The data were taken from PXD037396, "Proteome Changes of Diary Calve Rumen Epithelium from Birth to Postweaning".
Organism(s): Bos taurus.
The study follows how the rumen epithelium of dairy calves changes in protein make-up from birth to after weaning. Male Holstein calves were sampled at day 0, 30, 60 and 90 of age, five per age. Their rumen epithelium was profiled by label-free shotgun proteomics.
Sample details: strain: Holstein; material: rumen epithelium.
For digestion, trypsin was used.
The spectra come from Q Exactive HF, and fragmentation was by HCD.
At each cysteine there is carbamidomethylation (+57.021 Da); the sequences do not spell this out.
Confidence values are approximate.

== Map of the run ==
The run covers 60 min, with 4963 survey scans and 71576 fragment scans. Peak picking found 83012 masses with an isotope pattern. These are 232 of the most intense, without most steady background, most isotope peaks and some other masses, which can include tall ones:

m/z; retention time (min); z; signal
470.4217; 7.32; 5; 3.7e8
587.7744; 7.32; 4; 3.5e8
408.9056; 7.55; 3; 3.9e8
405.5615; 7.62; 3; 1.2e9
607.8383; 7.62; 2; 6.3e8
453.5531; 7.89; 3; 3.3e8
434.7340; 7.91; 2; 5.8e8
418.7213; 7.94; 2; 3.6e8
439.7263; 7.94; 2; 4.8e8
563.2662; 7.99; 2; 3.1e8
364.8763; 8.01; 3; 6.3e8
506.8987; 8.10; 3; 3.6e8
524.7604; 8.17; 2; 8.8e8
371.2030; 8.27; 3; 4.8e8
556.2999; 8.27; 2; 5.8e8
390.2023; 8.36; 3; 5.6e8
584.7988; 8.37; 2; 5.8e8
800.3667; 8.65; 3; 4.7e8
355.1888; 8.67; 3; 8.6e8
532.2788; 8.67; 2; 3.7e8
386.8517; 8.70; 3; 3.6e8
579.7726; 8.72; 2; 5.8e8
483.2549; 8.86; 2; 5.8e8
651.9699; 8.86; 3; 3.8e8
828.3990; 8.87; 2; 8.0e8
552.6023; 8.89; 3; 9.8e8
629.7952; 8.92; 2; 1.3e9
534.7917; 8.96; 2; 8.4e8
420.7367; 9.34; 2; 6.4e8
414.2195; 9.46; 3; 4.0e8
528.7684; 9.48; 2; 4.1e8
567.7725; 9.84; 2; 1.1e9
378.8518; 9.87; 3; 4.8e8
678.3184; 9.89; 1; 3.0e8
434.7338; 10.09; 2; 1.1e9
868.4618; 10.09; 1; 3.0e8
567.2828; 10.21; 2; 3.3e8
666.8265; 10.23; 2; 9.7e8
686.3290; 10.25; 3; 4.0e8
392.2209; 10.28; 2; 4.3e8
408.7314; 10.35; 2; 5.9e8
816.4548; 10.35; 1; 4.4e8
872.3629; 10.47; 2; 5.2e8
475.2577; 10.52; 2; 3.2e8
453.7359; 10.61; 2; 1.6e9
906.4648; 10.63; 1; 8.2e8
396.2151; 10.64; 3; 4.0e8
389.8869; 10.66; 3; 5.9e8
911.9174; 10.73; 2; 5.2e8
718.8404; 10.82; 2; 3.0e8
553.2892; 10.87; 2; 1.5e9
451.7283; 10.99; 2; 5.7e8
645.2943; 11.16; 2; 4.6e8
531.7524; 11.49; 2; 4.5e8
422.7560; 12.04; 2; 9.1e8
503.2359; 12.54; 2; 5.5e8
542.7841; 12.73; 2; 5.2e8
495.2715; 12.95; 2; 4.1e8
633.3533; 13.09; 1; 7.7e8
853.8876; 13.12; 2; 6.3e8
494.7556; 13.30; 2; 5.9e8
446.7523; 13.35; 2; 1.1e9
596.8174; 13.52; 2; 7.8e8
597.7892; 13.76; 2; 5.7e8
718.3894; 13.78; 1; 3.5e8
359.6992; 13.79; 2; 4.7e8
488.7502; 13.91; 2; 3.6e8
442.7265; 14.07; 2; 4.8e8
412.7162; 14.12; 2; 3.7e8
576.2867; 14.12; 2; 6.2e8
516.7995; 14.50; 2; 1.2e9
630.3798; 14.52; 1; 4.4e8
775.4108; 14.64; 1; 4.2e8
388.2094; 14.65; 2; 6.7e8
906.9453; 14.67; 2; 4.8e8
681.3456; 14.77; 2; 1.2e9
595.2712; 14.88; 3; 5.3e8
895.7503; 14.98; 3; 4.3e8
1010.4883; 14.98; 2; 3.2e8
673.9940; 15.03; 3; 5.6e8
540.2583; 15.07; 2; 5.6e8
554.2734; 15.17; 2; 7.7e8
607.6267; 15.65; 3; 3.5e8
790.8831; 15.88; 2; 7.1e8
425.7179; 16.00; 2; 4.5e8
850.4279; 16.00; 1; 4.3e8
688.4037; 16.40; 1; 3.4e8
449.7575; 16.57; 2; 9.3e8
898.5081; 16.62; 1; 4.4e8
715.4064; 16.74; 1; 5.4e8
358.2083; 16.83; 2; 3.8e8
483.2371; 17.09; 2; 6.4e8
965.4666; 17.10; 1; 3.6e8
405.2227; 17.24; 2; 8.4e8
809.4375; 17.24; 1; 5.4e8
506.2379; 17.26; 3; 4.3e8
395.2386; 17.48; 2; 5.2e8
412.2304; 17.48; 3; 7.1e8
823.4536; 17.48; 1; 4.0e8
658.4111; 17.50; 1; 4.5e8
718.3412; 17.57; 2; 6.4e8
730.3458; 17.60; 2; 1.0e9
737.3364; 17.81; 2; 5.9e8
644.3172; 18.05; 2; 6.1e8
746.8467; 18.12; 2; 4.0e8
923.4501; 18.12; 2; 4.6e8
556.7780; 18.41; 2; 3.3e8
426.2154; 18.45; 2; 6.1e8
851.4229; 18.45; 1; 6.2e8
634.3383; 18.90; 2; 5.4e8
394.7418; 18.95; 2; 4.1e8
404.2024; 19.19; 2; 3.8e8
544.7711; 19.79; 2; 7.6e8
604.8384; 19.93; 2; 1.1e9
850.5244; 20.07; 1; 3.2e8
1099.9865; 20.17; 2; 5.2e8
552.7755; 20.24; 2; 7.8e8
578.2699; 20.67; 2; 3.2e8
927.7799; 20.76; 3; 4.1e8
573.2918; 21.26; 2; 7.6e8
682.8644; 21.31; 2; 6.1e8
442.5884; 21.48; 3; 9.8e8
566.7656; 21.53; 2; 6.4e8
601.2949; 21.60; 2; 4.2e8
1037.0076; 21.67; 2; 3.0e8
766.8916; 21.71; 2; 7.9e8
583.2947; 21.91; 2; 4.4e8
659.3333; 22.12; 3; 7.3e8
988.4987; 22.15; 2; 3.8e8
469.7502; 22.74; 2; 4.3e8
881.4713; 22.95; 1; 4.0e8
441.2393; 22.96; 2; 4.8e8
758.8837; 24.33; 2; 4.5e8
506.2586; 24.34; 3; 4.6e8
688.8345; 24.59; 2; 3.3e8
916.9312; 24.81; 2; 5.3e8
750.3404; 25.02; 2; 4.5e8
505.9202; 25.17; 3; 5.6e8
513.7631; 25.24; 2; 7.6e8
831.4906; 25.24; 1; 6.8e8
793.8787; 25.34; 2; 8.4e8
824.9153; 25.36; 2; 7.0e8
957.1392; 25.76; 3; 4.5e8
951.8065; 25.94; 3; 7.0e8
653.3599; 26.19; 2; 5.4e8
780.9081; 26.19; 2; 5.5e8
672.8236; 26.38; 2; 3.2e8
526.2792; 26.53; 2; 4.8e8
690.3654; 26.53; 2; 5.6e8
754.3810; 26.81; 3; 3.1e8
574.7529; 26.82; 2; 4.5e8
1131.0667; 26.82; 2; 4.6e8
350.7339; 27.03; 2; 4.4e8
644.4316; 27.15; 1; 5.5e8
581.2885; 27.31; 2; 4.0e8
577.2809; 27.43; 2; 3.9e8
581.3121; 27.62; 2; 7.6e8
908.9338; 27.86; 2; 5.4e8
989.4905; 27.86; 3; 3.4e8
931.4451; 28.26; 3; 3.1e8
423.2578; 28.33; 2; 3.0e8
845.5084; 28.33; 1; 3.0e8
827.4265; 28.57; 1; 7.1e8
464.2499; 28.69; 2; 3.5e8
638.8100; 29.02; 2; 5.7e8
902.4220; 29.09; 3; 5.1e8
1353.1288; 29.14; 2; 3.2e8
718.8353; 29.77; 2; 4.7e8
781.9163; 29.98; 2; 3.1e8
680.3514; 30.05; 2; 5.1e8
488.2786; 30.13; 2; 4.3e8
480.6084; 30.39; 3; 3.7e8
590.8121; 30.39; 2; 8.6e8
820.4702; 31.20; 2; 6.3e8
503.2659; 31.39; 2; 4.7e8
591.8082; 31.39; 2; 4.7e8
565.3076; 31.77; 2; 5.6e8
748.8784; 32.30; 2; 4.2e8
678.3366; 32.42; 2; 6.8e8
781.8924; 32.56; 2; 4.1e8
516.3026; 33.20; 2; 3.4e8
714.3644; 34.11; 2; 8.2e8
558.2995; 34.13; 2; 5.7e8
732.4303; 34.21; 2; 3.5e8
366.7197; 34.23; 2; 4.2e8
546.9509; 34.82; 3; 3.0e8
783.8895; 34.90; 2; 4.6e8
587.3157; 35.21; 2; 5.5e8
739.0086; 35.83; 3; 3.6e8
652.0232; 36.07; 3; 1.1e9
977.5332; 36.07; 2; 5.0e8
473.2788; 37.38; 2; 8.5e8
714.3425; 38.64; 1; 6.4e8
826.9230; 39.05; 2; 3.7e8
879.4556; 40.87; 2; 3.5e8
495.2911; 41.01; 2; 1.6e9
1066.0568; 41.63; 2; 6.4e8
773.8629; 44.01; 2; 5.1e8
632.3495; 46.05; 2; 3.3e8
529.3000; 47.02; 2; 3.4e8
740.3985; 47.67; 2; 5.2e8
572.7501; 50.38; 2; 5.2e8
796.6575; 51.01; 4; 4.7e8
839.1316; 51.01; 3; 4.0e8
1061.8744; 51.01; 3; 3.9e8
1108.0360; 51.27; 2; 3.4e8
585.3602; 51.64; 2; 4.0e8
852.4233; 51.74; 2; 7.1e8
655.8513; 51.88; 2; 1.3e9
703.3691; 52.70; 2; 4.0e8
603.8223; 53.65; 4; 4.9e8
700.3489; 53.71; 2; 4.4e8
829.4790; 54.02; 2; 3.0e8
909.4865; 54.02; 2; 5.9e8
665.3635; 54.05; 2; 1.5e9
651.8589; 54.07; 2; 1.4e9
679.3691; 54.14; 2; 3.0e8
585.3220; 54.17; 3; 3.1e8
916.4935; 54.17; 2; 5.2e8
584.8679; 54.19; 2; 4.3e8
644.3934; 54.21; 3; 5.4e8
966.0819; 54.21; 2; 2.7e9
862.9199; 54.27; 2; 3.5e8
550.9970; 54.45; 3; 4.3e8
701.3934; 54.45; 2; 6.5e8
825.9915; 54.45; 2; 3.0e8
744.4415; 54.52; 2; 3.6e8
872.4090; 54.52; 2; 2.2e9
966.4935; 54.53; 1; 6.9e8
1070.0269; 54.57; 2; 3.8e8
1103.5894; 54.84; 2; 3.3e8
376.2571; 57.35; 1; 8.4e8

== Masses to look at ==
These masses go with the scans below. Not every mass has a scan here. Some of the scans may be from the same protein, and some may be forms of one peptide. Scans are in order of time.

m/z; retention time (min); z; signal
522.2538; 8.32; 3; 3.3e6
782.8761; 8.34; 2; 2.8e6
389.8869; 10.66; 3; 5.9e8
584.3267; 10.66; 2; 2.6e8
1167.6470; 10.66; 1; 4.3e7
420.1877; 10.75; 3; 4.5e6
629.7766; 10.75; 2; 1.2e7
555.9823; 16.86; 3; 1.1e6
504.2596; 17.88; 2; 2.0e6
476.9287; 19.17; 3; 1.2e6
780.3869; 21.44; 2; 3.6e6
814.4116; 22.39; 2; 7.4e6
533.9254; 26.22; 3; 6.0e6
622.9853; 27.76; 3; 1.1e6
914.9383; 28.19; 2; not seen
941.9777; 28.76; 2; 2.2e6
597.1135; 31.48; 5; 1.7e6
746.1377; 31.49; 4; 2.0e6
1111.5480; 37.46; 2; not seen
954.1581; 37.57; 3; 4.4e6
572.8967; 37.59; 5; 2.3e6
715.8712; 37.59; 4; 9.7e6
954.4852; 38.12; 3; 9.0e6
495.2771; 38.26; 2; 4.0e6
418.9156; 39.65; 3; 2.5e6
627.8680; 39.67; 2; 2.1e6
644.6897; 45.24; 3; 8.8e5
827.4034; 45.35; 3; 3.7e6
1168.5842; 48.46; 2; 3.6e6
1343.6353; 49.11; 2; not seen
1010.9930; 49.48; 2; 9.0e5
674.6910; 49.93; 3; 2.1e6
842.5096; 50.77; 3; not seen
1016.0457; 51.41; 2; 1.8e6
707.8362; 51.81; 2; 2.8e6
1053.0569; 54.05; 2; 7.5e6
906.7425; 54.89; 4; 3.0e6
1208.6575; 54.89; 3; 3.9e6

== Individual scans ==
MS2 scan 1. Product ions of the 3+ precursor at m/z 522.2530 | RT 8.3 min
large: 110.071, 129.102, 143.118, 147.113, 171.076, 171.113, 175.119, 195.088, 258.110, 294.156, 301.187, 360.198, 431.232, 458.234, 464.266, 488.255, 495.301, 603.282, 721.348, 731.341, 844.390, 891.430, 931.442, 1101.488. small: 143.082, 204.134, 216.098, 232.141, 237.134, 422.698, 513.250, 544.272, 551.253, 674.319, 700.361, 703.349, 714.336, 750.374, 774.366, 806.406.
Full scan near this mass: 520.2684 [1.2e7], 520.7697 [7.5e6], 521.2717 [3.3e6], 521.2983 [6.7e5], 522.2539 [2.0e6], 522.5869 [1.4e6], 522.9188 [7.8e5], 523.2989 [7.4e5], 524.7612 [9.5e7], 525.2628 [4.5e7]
Marked peaks: 110.071: Imm-H; 143.082: internal-P[Oxidation]G-CO; 143.118: a2; 171.076: internal-P[Oxidation]G; 171.113: b2; 175.119: y1; 195.088: internal-GH; 232.141: y2; 258.110: internal-P[Oxidation]GS; 294.156: internal-VGH; 360.198: y3; 422.698: y9++; 431.232: y4; 464.266: b5; 488.255: y5; 551.253: y12++; 603.282: y6; 674.319: y7; 703.349: b8-H2O; 731.341: y8; 844.390: y9; 891.430: b10; 1101.488: y12
Putative peptide: GLVGHP[Oxidation]GSP[Oxidation]GADGAQGR (70%); none of these (30%)
From: Collagen type V alpha 3 chain (COL5A3, F1MJQ6), if the peptide is right

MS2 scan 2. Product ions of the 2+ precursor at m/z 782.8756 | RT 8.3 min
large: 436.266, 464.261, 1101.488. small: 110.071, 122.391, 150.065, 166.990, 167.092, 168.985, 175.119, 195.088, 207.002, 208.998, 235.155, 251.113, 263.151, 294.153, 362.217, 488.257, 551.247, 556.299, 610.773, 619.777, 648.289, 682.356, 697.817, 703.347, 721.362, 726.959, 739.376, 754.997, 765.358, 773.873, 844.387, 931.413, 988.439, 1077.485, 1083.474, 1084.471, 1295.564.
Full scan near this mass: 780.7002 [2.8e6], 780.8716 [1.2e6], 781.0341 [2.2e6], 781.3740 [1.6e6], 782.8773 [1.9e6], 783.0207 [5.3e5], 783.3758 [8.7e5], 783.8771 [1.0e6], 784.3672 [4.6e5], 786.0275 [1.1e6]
Marked peaks: 110.071: Imm-H; 167.092: internal-GH-CO; 175.119: y1; 195.088: internal-GH; 251.113: internal-HP[Oxidation]; 294.153: internal-VGH; 436.266: a5; 464.261: b5; 488.257: y5; 551.247: y12++; 610.773: y13-H2O++; 619.777: y13++; 648.289: y14++; 697.817: y15++; 703.347: b8-H2O; 721.362: b8; 773.873: parent-H2O++; 844.387: y9; 931.413: y10; 988.439: y11; 1077.485: b12; 1083.474: y12-H2O; 1084.471: y12-NH3; 1101.488: y12; 1295.564: y14
Putative peptide: GLVGHP[Oxidation]GSP[Oxidation]GADGAQGR (75%); none of these (25%)
From: Collagen type V alpha 3 chain (COL5A3, F1MJQ6), if the peptide is right

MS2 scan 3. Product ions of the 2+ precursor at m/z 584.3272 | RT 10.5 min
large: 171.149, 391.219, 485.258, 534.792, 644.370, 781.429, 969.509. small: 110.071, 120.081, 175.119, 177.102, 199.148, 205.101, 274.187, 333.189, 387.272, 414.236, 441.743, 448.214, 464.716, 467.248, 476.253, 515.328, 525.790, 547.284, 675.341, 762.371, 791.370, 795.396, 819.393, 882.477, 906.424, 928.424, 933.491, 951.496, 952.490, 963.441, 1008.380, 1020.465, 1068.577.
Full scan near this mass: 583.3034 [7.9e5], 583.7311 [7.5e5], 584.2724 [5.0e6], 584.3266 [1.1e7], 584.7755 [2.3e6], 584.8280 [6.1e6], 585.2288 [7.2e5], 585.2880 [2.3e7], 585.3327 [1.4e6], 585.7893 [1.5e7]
Marked peaks: 110.071: Imm-H; 171.149: a2; 175.119: y1; 274.187: y2; 387.272: y3; 391.219: y6++; 441.743: y7++; 476.253: y8-H2O++; 485.258: y8++; 515.328: y4; 525.790: y9-H2O++; 534.792: y9++; 644.370: y5; 781.429: y6; 882.477: y7; 951.496: y8-H2O; 952.490: y8-NH3; 969.509: y8; 1068.577: y9
Putative peptide: VVSTHEQIVR (90%)
From: Keratin, type I cytoskeletal 14 (KRT14, F1MC11) (or a close relative)

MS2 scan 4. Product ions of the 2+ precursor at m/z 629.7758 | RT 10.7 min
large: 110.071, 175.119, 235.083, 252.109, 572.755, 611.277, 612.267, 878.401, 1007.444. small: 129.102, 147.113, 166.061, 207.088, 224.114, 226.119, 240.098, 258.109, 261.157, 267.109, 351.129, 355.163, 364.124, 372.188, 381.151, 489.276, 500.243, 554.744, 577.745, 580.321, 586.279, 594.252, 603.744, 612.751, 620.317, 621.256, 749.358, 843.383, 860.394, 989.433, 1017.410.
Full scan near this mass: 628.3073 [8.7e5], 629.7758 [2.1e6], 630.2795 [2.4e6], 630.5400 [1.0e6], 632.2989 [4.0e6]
Marked peaks: 110.071: Imm-H; 175.119: y1; 224.114: a2; 235.083: b2-NH3; 252.109: b2; 267.109: internal-HE; 364.124: b3-NH3; 381.151: b3; 489.276: y4; 572.755: y9++; 620.317: y5; 749.358: y6; 860.394: y7-H2O; 878.401: y7; 989.433: y8-H2O; 1007.444: y8
Putative peptide: NHEEEMNSLR (98%)
From: Keratin, type I cytoskeletal 14 (KRT14, F1MC11) (or a close relative)

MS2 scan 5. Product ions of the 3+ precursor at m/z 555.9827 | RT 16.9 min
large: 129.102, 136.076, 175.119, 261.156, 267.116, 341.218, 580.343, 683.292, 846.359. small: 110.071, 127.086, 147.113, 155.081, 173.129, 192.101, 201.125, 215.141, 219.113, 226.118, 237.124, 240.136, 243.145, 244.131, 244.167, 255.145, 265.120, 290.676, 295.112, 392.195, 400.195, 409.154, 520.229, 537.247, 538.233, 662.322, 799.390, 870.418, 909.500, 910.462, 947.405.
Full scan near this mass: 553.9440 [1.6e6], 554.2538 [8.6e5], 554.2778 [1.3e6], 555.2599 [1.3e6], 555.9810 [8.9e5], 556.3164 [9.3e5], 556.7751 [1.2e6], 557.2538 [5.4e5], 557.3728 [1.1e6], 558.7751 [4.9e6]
Marked peaks: 129.102: b2++; 147.113: y1; 244.167: y2; 290.676: y6++; 341.218: y3; 580.343: y6
Putative peptide: KKPMSLASGSVPAAPPK (90%)
From: Microtubule-associated protein 4 (MAP4, P36225)

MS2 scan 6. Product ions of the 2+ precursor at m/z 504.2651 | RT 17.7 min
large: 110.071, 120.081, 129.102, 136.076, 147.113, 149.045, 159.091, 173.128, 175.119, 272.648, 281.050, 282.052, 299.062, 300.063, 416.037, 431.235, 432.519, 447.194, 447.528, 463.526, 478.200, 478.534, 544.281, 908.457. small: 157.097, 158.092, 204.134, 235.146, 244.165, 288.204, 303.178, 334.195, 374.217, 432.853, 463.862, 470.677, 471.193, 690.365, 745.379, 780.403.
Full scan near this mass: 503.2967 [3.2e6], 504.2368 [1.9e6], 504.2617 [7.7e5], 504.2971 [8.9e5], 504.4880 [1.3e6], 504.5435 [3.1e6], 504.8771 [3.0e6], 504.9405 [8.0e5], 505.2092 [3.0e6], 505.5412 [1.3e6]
Marked peaks: 129.102: a2; 136.076: Imm-Y; 157.097: b2; 158.092: y1-NH3; 175.119: y1; 303.178: y2; 780.403: y6; 908.457: y8
Putative peptide: VGASNYLQR (99%)
From: F-box protein 22 (FBXO22, A5PJX0)

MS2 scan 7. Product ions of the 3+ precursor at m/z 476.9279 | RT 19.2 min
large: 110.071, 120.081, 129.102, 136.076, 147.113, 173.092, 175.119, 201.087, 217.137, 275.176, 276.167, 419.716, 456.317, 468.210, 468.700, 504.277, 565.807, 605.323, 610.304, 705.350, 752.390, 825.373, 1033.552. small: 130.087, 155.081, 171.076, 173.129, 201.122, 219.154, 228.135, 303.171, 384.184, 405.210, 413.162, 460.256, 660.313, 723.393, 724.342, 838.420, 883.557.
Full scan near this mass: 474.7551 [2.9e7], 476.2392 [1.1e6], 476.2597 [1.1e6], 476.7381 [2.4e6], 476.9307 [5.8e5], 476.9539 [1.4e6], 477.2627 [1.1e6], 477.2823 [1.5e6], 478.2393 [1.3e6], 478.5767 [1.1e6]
Marked peaks: 110.071: Imm-H; 175.119: y1; 228.135: b2; 565.807: y11++; 610.304: y6; 723.393: y7; 1033.552: y10
Putative peptide: VQAPPNVIGSHGPR (90%)
From: Hemicentin 2 (HMCN2, E1B9K4)
Probably co-isolated: AEFTVETR, 2+, precursor 476.74. Ions: 201.087: b2; 276.167: y2; 405.210: y3; 504.277: y4; 605.323: y5; 752.390: y6

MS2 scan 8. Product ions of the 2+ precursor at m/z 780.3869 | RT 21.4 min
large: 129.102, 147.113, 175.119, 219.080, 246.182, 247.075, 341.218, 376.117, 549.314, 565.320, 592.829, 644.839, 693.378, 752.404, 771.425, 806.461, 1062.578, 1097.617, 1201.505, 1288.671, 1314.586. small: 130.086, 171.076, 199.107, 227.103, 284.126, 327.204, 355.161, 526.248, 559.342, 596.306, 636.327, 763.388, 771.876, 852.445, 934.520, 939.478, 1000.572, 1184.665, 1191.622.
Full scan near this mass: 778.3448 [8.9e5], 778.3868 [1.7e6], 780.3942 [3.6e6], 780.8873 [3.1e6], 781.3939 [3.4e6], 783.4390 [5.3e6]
Marked peaks: 129.102: y1-H2O; 130.086: y1-NH3; 147.113: y1; 199.107: internal-PT; 219.080: a2; 246.182: y2; 247.075: b2; 327.204: internal-PTK; 376.117: b3; 526.248: internal-PDEAL; 549.314: y10++; 559.342: y5; 592.829: y11++; 771.425: y7; 771.876: parent-NH3++; 1000.572: y9; 1097.617: y10; 1201.505: b11; 1314.586: b12
Putative peptide: DMESPTKPDEALVK (99%)
From: Microtubule-associated protein 4 (MAP4, P36225)

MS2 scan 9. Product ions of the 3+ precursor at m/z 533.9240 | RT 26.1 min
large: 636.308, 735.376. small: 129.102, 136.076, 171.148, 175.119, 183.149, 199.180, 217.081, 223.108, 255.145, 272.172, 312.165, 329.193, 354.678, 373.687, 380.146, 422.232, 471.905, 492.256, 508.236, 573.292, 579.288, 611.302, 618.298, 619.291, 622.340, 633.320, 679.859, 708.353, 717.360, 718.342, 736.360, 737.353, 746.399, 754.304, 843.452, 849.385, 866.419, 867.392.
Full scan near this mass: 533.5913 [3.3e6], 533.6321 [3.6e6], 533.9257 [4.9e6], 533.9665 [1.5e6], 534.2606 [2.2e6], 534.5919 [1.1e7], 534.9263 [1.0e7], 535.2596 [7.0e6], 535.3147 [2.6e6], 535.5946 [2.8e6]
Marked peaks: -
Putative peptide: unknown

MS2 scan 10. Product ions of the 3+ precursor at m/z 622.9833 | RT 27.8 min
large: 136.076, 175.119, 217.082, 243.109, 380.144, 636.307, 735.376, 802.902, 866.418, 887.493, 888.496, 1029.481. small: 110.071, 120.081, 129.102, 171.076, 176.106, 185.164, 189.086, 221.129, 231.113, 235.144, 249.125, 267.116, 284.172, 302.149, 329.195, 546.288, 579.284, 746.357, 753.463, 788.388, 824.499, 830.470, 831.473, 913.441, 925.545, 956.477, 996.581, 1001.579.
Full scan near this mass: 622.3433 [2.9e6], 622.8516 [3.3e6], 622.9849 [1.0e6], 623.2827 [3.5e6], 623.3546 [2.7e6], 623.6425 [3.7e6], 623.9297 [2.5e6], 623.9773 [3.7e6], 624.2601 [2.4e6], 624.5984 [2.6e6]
Marked peaks: 136.076: Imm-Y; 175.119: y1; 235.144: a2; 746.357: y13++; 802.902: y14++
Putative peptide: YVLSSQYRPDVSPAER (60%); none of these (40%)
From: Afadin (AFDN, A0A3Q1M9W3), if the peptide is right
Probably co-isolated: IVYGHLDDPANQEIER, 3+, precursor 623.64. Ions: 546.288: y4; 788.388: y6; 913.441: b8; 956.477: y8

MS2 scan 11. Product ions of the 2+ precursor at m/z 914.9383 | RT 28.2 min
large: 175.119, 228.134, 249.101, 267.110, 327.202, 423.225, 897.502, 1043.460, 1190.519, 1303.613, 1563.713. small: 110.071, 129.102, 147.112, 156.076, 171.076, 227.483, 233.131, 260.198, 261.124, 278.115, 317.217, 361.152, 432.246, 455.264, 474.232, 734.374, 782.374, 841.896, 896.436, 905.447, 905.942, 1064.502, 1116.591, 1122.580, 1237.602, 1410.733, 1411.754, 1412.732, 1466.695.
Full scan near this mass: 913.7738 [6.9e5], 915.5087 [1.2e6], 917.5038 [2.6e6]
Marked peaks: 110.071: Imm-H; 129.102: y1-H2O; 147.112: y1; 260.198: y2; 905.447: parent-H2O++; 905.942: parent-NH3++; 1122.580: y10; 1237.602: y11
Putative peptide: LDSFQDTGMDHHALLK picked at isotope +1 (75%); none of these (25%)
From: Nucleobindin 2 (NUCB2, F6Q8A8), if the peptide is right

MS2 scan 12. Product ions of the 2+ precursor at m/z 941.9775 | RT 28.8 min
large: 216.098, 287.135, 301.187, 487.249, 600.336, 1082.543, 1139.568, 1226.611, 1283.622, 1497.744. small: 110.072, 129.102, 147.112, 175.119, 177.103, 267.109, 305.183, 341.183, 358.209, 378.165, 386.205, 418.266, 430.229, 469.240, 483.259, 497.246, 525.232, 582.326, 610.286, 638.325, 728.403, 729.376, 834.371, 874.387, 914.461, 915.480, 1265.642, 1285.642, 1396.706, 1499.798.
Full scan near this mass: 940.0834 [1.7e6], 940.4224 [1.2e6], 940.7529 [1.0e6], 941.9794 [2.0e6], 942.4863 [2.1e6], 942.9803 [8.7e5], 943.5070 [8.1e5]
Marked peaks: 129.102: y1-H2O; 147.112: y1; 216.098: b2; 287.135: b3; 358.209: a4; 386.205: b4; 430.229: y4; 469.240: b5-H2O; 487.249: b5; 582.326: b6-H2O; 600.336: b6; 729.376: y7; 914.461: y9; 1082.543: y11; 1139.568: y12; 1226.611: y13; 1283.622: b14; 1396.706: b15; 1497.744: y16
Putative peptide: TNAVTLGSGPAGQELGPGEK (99%)
From: Ras-related protein Rab-25 (RAB25, Q58DW6)

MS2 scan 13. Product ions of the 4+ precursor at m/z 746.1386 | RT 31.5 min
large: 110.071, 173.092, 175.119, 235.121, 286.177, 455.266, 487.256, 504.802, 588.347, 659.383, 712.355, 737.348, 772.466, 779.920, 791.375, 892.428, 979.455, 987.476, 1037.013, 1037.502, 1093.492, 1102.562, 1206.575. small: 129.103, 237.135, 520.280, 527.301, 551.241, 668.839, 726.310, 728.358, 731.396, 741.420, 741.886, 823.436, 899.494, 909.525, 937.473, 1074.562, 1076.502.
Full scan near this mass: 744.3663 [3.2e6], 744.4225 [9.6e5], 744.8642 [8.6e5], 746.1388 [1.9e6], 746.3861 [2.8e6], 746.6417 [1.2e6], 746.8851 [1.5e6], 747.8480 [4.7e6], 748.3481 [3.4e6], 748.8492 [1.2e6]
Marked peaks: 110.071: Imm-H; 173.092: internal-AT; 175.119: y1; 235.121: internal-PH; 237.135: internal-VH; 286.177: internal-LAT; 455.266: y8++; 504.802: y9++; 520.280: y15+++; 551.241: internal-PGPSPD; 588.347: y5; 659.383: y6; 668.839: b12++; 712.355: b13++; 731.396: y14++; 741.886: parent-NH3++++; 772.466: y7; 779.920: y15++; 823.436: y16++; 909.525: y8; 987.476: b19++; 1037.013: b20++; 1074.562: a10; 1102.562: b10
Putative peptide: LRPQSAQSSFPHSPGPSPDVHLATLAQR (90%)
From: Lipid droplet-regulating VLDL assembly factor AUP1 (AUP1, Q3ZC65)

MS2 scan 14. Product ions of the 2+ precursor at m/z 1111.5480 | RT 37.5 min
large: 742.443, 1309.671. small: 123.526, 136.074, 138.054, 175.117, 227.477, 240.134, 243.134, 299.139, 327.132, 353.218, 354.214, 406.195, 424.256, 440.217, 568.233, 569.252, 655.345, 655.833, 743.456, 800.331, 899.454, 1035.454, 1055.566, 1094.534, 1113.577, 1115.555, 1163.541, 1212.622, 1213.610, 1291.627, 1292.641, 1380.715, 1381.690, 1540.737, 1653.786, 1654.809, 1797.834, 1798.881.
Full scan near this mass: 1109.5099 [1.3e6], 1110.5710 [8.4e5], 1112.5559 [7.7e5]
Marked peaks: 136.074: Imm-Y; 243.134: internal-LE; 299.139: a2; 327.132: b2; 406.195: internal-YLE; 440.217: b3; 568.233: internal-PPGNSD; 569.252: b4; 655.345: y12++; 742.443: y6; 1115.555: y10; 1212.622: y11; 1292.641: y12-NH3; 1309.671: y12; 1380.715: y13; 1540.737: y14
Putative peptide: YYLELCAPPGNSDPEQLKK (99%)
From: PGM2 protein (PGM2, A6QQ11)

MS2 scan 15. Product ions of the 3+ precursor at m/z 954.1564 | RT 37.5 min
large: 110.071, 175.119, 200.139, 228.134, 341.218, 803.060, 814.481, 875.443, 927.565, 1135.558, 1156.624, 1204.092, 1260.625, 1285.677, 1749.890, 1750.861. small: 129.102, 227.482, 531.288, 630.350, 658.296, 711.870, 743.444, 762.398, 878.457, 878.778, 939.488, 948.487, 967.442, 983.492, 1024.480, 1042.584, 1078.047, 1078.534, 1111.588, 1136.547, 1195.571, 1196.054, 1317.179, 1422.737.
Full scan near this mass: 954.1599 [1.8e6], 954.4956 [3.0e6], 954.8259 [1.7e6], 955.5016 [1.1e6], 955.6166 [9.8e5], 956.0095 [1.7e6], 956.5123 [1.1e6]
Marked peaks: 110.071: Imm-H; 175.119: y1; 200.139: a2; 228.134: b2; 341.218: b3; 531.288: y4; 630.350: y5; 711.870: y12++; 743.444: y6; 762.398: y13++; 814.481: y7; 875.443: y15++; 927.565: y8; 939.488: y16++; 948.487: parent-NH3+++; 967.442: b16++; 983.492: b8; 1042.584: y9; 1078.047: y18++; 1111.588: b9; 1135.558: y19++; 1156.624: y10; 1195.571: y20-NH3++; 1204.092: y20++; 1260.625: y21++; 1285.677: y11; 1317.179: y22++; 1422.737: y12; 1749.890: y15
Putative peptide: NILIHDNYKPETHENDIALVQLDR (99%)
From: Transmembrane serine protease 11D (TMPRSS11D, F1N205)

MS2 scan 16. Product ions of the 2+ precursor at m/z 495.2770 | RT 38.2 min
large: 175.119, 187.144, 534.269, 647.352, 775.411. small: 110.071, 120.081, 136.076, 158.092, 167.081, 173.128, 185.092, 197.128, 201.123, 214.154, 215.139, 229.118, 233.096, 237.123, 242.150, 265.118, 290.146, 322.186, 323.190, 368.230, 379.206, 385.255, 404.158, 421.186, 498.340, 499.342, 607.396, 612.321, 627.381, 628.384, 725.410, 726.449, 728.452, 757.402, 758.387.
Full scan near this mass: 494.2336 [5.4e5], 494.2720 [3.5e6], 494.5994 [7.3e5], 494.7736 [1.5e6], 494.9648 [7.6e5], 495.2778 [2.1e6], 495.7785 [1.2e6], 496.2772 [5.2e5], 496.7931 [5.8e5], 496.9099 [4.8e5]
Marked peaks: 158.092: y1-NH3; 175.119: y1; 187.144: a2; 197.128: b2-H2O; 214.154: internal-LQ-CO; 215.139: b2; 242.150: internal-LQ; 290.146: y2; 379.206: y6-H2O++; 404.158: y3-NH3; 421.186: y3; 534.269: y4; 647.352: y5; 757.402: y6-H2O; 758.387: y6-NH3; 775.411: y6
Putative peptide: TLQLLMDR (99%)
From: Eukaryotic translation initiation factor 3 subunit H (EIF3H, Q56JZ5)

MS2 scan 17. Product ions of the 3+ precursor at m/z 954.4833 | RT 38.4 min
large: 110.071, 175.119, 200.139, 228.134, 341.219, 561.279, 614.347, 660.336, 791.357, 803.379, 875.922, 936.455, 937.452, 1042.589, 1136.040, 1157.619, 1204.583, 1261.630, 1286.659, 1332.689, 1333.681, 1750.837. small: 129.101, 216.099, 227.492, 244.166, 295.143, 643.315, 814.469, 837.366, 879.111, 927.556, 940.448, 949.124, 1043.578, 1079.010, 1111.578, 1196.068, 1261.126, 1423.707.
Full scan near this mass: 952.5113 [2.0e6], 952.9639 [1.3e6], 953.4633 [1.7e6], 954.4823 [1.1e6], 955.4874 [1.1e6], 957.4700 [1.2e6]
Against scan 15, the neutral mass is about 0.98 Da heavier. Recurring here: scan 15's b2, b3, b9, y1, y7, y8 and y9. Moved by the same mass, divided by the ion's charge: that scan's y10 to 1157.619, y11 to 1286.659, y12 to 1423.707, y15 to 1750.837, y15++ to 875.922.
Marked peaks: 110.071: Imm-H; 175.119: y1; 200.139: a2; 228.134: b2; 341.219: b3; 660.336: b11-H2O++; 814.469: y7; 875.922: y15++; 927.556: y8; 1042.589: y9; 1111.578: b9; 1136.040: y19++; 1157.619: y10; 1196.068: y20-NH3++; 1204.583: y20++; 1261.126: y21++; 1261.630: y21++ 13C; 1286.659: y11; 1423.707: y12; 1750.837: y15
Putative peptide: NILIHDNYKPETHEN[Deamidated]DIALVQLDR (98%)
From: Transmembrane serine protease 11D (TMPRSS11D, F1N205)

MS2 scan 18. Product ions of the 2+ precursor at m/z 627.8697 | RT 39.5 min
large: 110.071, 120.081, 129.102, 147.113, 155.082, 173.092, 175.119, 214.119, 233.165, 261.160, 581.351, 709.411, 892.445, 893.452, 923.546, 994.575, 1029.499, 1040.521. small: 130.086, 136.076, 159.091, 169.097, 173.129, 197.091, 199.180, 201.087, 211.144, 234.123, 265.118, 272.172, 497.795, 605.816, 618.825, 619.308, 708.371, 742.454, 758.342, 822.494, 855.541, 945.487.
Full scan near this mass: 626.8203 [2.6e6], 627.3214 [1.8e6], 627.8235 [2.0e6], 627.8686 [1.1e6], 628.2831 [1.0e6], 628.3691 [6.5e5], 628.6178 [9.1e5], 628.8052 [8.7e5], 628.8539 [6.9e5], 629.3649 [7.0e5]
Marked peaks: 110.071: Imm-H; 120.081: Imm-F; 155.082: internal-AT-H2O; 173.092: internal-AT; 175.119: y1; 233.165: a2; 261.160: b2; 497.795: y9++; 581.351: y5; 709.411: y6; 822.494: y7; 923.546: y8; 994.575: y9
Putative peptide: FIATLQHLVGR (99%)
From: Prolyl endopeptidase (PREP, Q9XTA2)

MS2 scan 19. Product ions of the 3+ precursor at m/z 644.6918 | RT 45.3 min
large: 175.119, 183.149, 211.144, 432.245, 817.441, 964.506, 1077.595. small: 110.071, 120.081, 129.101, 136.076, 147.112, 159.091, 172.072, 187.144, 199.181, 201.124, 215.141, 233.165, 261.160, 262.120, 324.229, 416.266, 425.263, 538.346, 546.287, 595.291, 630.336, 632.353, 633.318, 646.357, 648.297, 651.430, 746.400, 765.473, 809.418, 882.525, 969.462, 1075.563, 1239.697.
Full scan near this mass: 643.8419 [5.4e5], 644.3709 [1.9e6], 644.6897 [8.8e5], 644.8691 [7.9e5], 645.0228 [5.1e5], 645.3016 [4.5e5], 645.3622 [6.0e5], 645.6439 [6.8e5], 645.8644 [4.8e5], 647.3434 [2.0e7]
Marked peaks: 110.071: Imm-H; 120.081: Imm-F; 172.072: b2; 175.119: y1; 261.160: y4-NH3++; 425.263: y3; 538.346: y4; 651.430: y5; 765.473: y6; 1239.697: y10
Putative peptide: GNLASIHNFNVNLIIHR (90%)
From: PRG3 protein (PRG3, A4IFU0)

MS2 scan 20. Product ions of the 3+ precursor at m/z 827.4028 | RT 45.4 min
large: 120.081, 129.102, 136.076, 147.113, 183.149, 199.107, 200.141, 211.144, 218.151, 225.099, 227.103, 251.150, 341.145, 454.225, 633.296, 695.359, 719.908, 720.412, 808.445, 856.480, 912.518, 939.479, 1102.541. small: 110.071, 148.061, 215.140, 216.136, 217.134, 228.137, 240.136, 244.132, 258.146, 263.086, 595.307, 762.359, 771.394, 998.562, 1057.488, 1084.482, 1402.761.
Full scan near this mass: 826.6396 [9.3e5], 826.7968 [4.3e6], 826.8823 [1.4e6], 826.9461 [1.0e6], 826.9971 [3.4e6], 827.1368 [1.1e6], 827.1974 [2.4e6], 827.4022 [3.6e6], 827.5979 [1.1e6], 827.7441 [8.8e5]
Marked peaks: 110.071: Imm-H; 129.102: y1-H2O; 136.076: Imm-Y; 147.113: y1; 216.136: y2-H2O; 240.136: b2-H2O; 258.146: b2; 633.296: b11++; 695.359: y7; 762.359: b13-H2O++; 808.445: y8; 939.479: y9; 1102.541: y10
Putative peptide: EKNQDHSALQNLYMLSSTVSSK (90%)
From: PGM2 protein (PGM2, A6QQ11)

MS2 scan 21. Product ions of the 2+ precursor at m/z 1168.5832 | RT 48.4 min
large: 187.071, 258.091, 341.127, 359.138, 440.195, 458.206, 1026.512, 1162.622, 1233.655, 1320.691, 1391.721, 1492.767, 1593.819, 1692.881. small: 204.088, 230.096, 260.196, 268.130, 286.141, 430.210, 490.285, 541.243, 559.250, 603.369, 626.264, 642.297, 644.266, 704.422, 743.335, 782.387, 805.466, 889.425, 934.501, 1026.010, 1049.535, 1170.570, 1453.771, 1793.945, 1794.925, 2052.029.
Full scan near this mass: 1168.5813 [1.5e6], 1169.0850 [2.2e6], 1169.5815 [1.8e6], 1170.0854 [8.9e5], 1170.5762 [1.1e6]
Marked peaks: 187.071: b2; 230.096: internal-PC-CO; 258.091: internal-PC; 260.196: y2; 268.130: b3-H2O; 286.141: b3; 341.127: internal-PCT-H2O; 359.138: internal-PCT; 458.206: internal-VPCT; 490.285: y4; 559.250: internal-PCTVT; 603.369: y5; 626.264: b6-H2O; 644.266: b6; 704.422: y6; 743.335: b7; 805.466: y7; 934.501: y8; 1026.010: y19++; 1026.512: y19++ 13C; 1049.535: y9; 1162.622: y10; 1233.655: y11; 1320.691: y12; 1391.721: y13; 1492.767: y14; 1593.819: y15; 1692.881: y16; 1793.945: y17
Putative peptide: GEVPCTVTTASALDETTLTELK (75%); none of these (25%)

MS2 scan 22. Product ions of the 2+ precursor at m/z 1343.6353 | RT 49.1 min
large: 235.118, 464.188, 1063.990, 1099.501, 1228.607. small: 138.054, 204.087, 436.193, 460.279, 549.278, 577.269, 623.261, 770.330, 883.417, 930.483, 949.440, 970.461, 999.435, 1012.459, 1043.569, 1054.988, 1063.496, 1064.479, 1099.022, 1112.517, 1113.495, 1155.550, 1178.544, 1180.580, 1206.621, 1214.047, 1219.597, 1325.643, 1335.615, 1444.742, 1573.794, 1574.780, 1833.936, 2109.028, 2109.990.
Marked peaks: 235.118: internal-PH; 436.193: a4; 460.279: y4; 464.188: b4; 549.278: a5; 577.269: b5; 623.261: internal-PHLCD; 770.330: internal-PHLCDF; 930.483: y8; 1043.569: y9; 1054.988: y17++; 1113.495: b18++; 1206.621: y10; 1219.597: y20-H2O++; 1228.607: y20++; 1444.742: y12; 1573.794: y13; 1833.936: y15; 2109.028: y17
Putative peptide: NDPHLCDFIETHYLNEQVEAIK picked at isotope +1 (90%)
From: Ferritin heavy chain (FTH1, O46414)

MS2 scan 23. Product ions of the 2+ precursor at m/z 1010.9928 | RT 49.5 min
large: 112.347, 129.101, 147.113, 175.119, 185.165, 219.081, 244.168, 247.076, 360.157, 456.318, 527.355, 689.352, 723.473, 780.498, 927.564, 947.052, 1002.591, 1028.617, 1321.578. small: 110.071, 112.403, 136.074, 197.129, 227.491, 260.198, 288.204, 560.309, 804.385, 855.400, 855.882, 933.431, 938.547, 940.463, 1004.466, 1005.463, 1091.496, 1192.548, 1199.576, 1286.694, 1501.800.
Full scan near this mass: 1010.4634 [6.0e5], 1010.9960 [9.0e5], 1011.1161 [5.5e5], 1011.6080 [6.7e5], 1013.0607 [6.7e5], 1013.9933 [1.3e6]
Marked peaks: 129.101: y1-H2O; 147.113: y1; 219.081: a2; 247.076: b2; 260.198: y2; 360.157: b3; 456.318: y4; 527.355: y5; 723.473: y7; 780.498: y8; 927.564: y9; 1028.617: y10; 1286.694: y12; 1501.800: y14
Putative peptide: DMLCSQEETFGPVAPVIK (99%)
From: Succinate-semialdehyde dehydrogenase (ALDH5A1, A0AAA9TXM1)

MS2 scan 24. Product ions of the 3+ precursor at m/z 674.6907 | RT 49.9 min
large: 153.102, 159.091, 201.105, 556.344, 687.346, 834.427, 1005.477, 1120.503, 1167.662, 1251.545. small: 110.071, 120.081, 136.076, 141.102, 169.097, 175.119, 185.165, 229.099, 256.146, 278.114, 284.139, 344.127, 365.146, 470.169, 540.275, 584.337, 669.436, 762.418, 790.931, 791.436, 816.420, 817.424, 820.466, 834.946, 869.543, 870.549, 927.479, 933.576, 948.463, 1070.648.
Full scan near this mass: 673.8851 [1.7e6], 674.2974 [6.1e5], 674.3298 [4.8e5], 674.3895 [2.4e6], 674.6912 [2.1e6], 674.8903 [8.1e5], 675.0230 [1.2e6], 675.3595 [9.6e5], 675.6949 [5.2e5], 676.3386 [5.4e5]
Marked peaks: 110.071: Imm-H; 120.081: Imm-F; 141.102: a2; 159.091: Imm-W; 169.097: b2; 175.119: y1; 584.337: y10++; 762.418: y14++; 790.931: y15++; 791.436: y15++ 13C; 820.466: y7; 927.479: y17++; 1167.662: y10
Putative peptide: APWSGPGTTPHLQSIFLGR (90%)
From: ADP-ribosyl cyclase/cyclic ADP-ribose hydrolase (BST1, F1MLP3)

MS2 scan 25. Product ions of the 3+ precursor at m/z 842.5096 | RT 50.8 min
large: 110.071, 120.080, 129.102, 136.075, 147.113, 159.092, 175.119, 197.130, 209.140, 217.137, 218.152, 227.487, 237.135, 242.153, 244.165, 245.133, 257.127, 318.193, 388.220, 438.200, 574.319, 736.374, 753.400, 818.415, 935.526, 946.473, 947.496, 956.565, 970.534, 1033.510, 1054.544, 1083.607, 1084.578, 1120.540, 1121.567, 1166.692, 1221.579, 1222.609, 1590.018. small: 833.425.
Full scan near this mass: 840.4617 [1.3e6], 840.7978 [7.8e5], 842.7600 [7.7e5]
Marked peaks: 110.071: Imm-H; 129.102: y1-H2O; 147.113: y1; 159.092: Imm-W; 209.140: a2; 218.152: y2; 237.135: b2; 318.193: b3-H2O; 935.526: b9; 956.565: y9; 1166.692: y11
Putative peptide: HVVLTVQASPVVKPLPSVVWAVAK picked at isotope +1 (90%)
From: Hemicentin 2 (HMCN2, E1B9K4)

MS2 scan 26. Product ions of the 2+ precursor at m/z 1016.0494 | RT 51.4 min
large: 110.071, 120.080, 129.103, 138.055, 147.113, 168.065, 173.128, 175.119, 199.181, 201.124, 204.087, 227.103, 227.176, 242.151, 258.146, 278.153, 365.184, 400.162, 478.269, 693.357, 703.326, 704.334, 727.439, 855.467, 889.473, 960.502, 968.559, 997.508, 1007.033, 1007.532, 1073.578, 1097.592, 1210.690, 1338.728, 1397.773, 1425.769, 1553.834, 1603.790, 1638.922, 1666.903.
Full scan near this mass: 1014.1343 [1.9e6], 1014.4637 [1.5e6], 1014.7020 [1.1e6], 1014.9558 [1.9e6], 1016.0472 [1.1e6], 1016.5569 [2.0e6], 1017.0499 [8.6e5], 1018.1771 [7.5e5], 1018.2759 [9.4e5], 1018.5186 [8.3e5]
Marked peaks: 129.103: y1-H2O; 147.113: y1; 173.128: internal-LS-CO; 201.124: internal-LS; 242.151: internal-LQ; 278.153: y2; 365.184: y3; 478.269: y4; 693.357: y6; 855.467: b7; 968.559: b8; 1007.033: parent-H2O++; 1007.532: parent-NH3++; 1097.592: b9; 1210.690: b10; 1338.728: b11; 1397.773: a12; 1425.769: b12; 1553.834: b13; 1638.922: a14; 1666.903: b14
Putative peptide: RTLQNLEIELQSQLSMK (99%)
From: Keratin, type I cytoskeletal 14 (KRT14, F1MC11) (or a close relative)

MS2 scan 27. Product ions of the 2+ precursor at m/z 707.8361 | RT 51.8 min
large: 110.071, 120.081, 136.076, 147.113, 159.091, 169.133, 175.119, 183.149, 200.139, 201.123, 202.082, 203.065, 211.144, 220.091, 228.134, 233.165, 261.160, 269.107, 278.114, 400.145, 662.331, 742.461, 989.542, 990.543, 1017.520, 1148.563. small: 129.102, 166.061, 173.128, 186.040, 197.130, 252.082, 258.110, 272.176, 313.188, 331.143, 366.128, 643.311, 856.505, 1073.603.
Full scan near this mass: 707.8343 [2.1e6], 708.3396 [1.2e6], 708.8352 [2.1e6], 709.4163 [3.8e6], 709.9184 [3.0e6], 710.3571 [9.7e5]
Marked peaks: 120.081: Imm-F; 136.076: Imm-Y; 202.082: y2-H2O; 203.065: y2-NH3; 220.091: y2; 233.165: a2; 261.160: b2; 313.188: internal-QAL; 331.143: internal-MAQ; 366.128: y3-NH3; 662.331: b6
Putative peptide: LFMAQALQEYNS (90%)
From: Eukaryotic translation initiation factor 3 subunit H (EIF3H, Q56JZ5)

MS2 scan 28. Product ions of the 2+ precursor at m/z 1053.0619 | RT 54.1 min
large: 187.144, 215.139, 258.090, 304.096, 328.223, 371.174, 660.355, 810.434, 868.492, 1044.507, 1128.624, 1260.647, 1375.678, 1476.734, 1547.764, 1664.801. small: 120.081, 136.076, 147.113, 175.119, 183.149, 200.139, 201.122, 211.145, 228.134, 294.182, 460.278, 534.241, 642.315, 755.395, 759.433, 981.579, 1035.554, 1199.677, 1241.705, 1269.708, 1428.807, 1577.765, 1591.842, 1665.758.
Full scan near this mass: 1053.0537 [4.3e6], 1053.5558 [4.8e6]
Marked peaks: 120.081: Imm-F; 147.113: y1; 187.144: a2; 201.122: internal-LS; 215.139: b2; 328.223: b3; 460.278: y4; 660.355: y6; 759.433: y7; 1260.647: y12; 1375.678: y13; 1476.734: y14; 1577.765: y15; 1664.801: y16
Putative peptide: TILLSTTDPADFAVAEALEK (90%)
From: Afadin (AFDN, A0A3Q1M9W3)

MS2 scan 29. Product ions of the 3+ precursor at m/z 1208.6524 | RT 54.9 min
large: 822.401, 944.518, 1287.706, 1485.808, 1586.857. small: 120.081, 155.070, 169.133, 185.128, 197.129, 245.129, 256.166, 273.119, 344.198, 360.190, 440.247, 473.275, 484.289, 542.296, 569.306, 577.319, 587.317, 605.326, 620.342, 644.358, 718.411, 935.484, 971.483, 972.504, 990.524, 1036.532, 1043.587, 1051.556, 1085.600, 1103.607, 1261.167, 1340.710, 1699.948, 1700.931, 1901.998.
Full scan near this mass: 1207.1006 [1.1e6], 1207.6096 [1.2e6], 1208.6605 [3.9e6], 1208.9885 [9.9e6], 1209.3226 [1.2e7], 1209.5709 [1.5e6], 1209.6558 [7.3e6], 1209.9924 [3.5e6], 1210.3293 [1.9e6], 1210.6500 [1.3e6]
Marked peaks: 120.081: Imm-F; 169.133: internal-PV-CO; 185.128: b2; 197.129: internal-PV; 245.129: internal-PF; 256.166: b3; 273.119: internal-SQG; 344.198: internal-PFV; 360.190: internal-PVY; 440.247: b5-H2O; 473.275: internal-IPVY; 484.289: y4; 542.296: internal-PTPFV; 587.317: b6-H2O; 605.326: b6; 620.342: internal-PVYLF; 644.358: y11++; 718.411: b7; 944.518: y8; 990.524: b10; 1043.587: y9; 1085.600: b11-H2O; 1103.607: b11; 1261.167: y22++; 1287.706: y11; 1485.808: y13; 1586.857: y14; 1699.948: y15; 1901.998: y17
Putative peptide: LAATTFISQGIPVYLFSDITPTPFVPYTVSHLK (90%)
From: PGM2 protein (PGM2, A6QQ11)

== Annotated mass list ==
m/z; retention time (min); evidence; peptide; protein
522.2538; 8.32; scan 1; GLVGHP[Oxidation]GSP[Oxidation]GADGAQGR (uncertain); COL5A3, if the peptide is right
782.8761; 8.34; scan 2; GLVGHP[Oxidation]GSP[Oxidation]GADGAQGR (uncertain); COL5A3, if the peptide is right
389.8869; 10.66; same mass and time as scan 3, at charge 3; VVSTHEQIVR; KRT14 (or a close relative)
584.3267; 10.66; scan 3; VVSTHEQIVR; KRT14 (or a close relative)
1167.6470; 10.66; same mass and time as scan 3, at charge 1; VVSTHEQIVR; KRT14 (or a close relative)
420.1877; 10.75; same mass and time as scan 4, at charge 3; NHEEEMNSLR; KRT14 (or a close relative)
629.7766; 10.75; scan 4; NHEEEMNSLR; KRT14 (or a close relative)
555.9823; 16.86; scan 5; KKPMSLASGSVPAAPPK; MAP4
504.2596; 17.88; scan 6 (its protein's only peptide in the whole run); VGASNYLQR; FBXO22 (rests on one peptide)
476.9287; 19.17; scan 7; VQAPPNVIGSHGPR; HMCN2
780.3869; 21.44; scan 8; DMESPTKPDEALVK; MAP4
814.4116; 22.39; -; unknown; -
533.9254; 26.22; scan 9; unknown; -
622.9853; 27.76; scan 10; YVLSSQYRPDVSPAER (uncertain); AFDN, if the peptide is right
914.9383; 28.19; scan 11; LDSFQDTGMDHHALLK picked at isotope +1 (uncertain); NUCB2, if the peptide is right
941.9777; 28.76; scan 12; TNAVTLGSGPAGQELGPGEK; RAB25
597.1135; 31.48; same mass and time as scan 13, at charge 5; LRPQSAQSSFPHSPGPSPDVHLATLAQR; AUP1
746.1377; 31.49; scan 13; LRPQSAQSSFPHSPGPSPDVHLATLAQR; AUP1
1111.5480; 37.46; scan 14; YYLELCAPPGNSDPEQLKK; PGM2
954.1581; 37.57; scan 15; NILIHDNYKPETHENDIALVQLDR; TMPRSS11D
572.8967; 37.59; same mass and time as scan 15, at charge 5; NILIHDNYKPETHENDIALVQLDR; TMPRSS11D
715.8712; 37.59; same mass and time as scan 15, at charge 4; NILIHDNYKPETHENDIALVQLDR; TMPRSS11D
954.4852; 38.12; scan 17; NILIHDNYKPETHEN[Deamidated]DIALVQLDR; TMPRSS11D
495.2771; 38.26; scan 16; TLQLLMDR; EIF3H
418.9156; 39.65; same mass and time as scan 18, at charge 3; FIATLQHLVGR; PREP
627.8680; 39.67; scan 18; FIATLQHLVGR; PREP
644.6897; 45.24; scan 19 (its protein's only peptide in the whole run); GNLASIHNFNVNLIIHR; PRG3 (rests on one peptide)
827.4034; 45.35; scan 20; EKNQDHSALQNLYMLSSTVSSK; PGM2
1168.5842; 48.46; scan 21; GEVPCTVTTASALDETTLTELK (uncertain); -
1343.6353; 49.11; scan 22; NDPHLCDFIETHYLNEQVEAIK picked at isotope +1; FTH1
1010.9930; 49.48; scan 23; DMLCSQEETFGPVAPVIK; ALDH5A1
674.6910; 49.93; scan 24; APWSGPGTTPHLQSIFLGR; BST1
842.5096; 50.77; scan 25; HVVLTVQASPVVKPLPSVVWAVAK picked at isotope +1; HMCN2
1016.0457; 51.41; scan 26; RTLQNLEIELQSQLSMK; KRT14 (or a close relative)
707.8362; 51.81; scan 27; LFMAQALQEYNS; EIF3H
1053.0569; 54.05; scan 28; TILLSTTDPADFAVAEALEK; AFDN
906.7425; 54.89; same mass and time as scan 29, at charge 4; LAATTFISQGIPVYLFSDITPTPFVPYTVSHLK; PGM2
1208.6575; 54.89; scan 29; LAATTFISQGIPVYLFSDITPTPFVPYTVSHLK; PGM2

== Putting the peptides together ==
- Scans 3, 4 and 26: 3 peptides of Keratin, type I cytoskeletal 14 (KRT14, F1MC11). These scans cover residues 296-305, 380-396 and 503-512 of its 515 residues.
- Scans 5 and 8: 2 peptides of Microtubule-associated protein 4 (MAP4, P36225). These scans cover residues 277-290 and 685-701 of its 1072 residues.
- Scans 7 and 25: 2 peptides of Hemicentin 2 (HMCN2, E1B9K4). These scans cover residues 3580-3593 and 3943-3966 of its 5072 residues.
- Scans 14, 20 and 29: 3 peptides of PGM2 protein (PGM2, A6QQ11). These scans cover residues 138-170, 376-397 and 583-601 of its 627 residues.
- Scans 16 and 27: 2 peptides of Eukaryotic translation initiation factor 3 subunit H (EIF3H, Q56JZ5). These scans cover residues 242-249 and 341-352 of its 352 residues.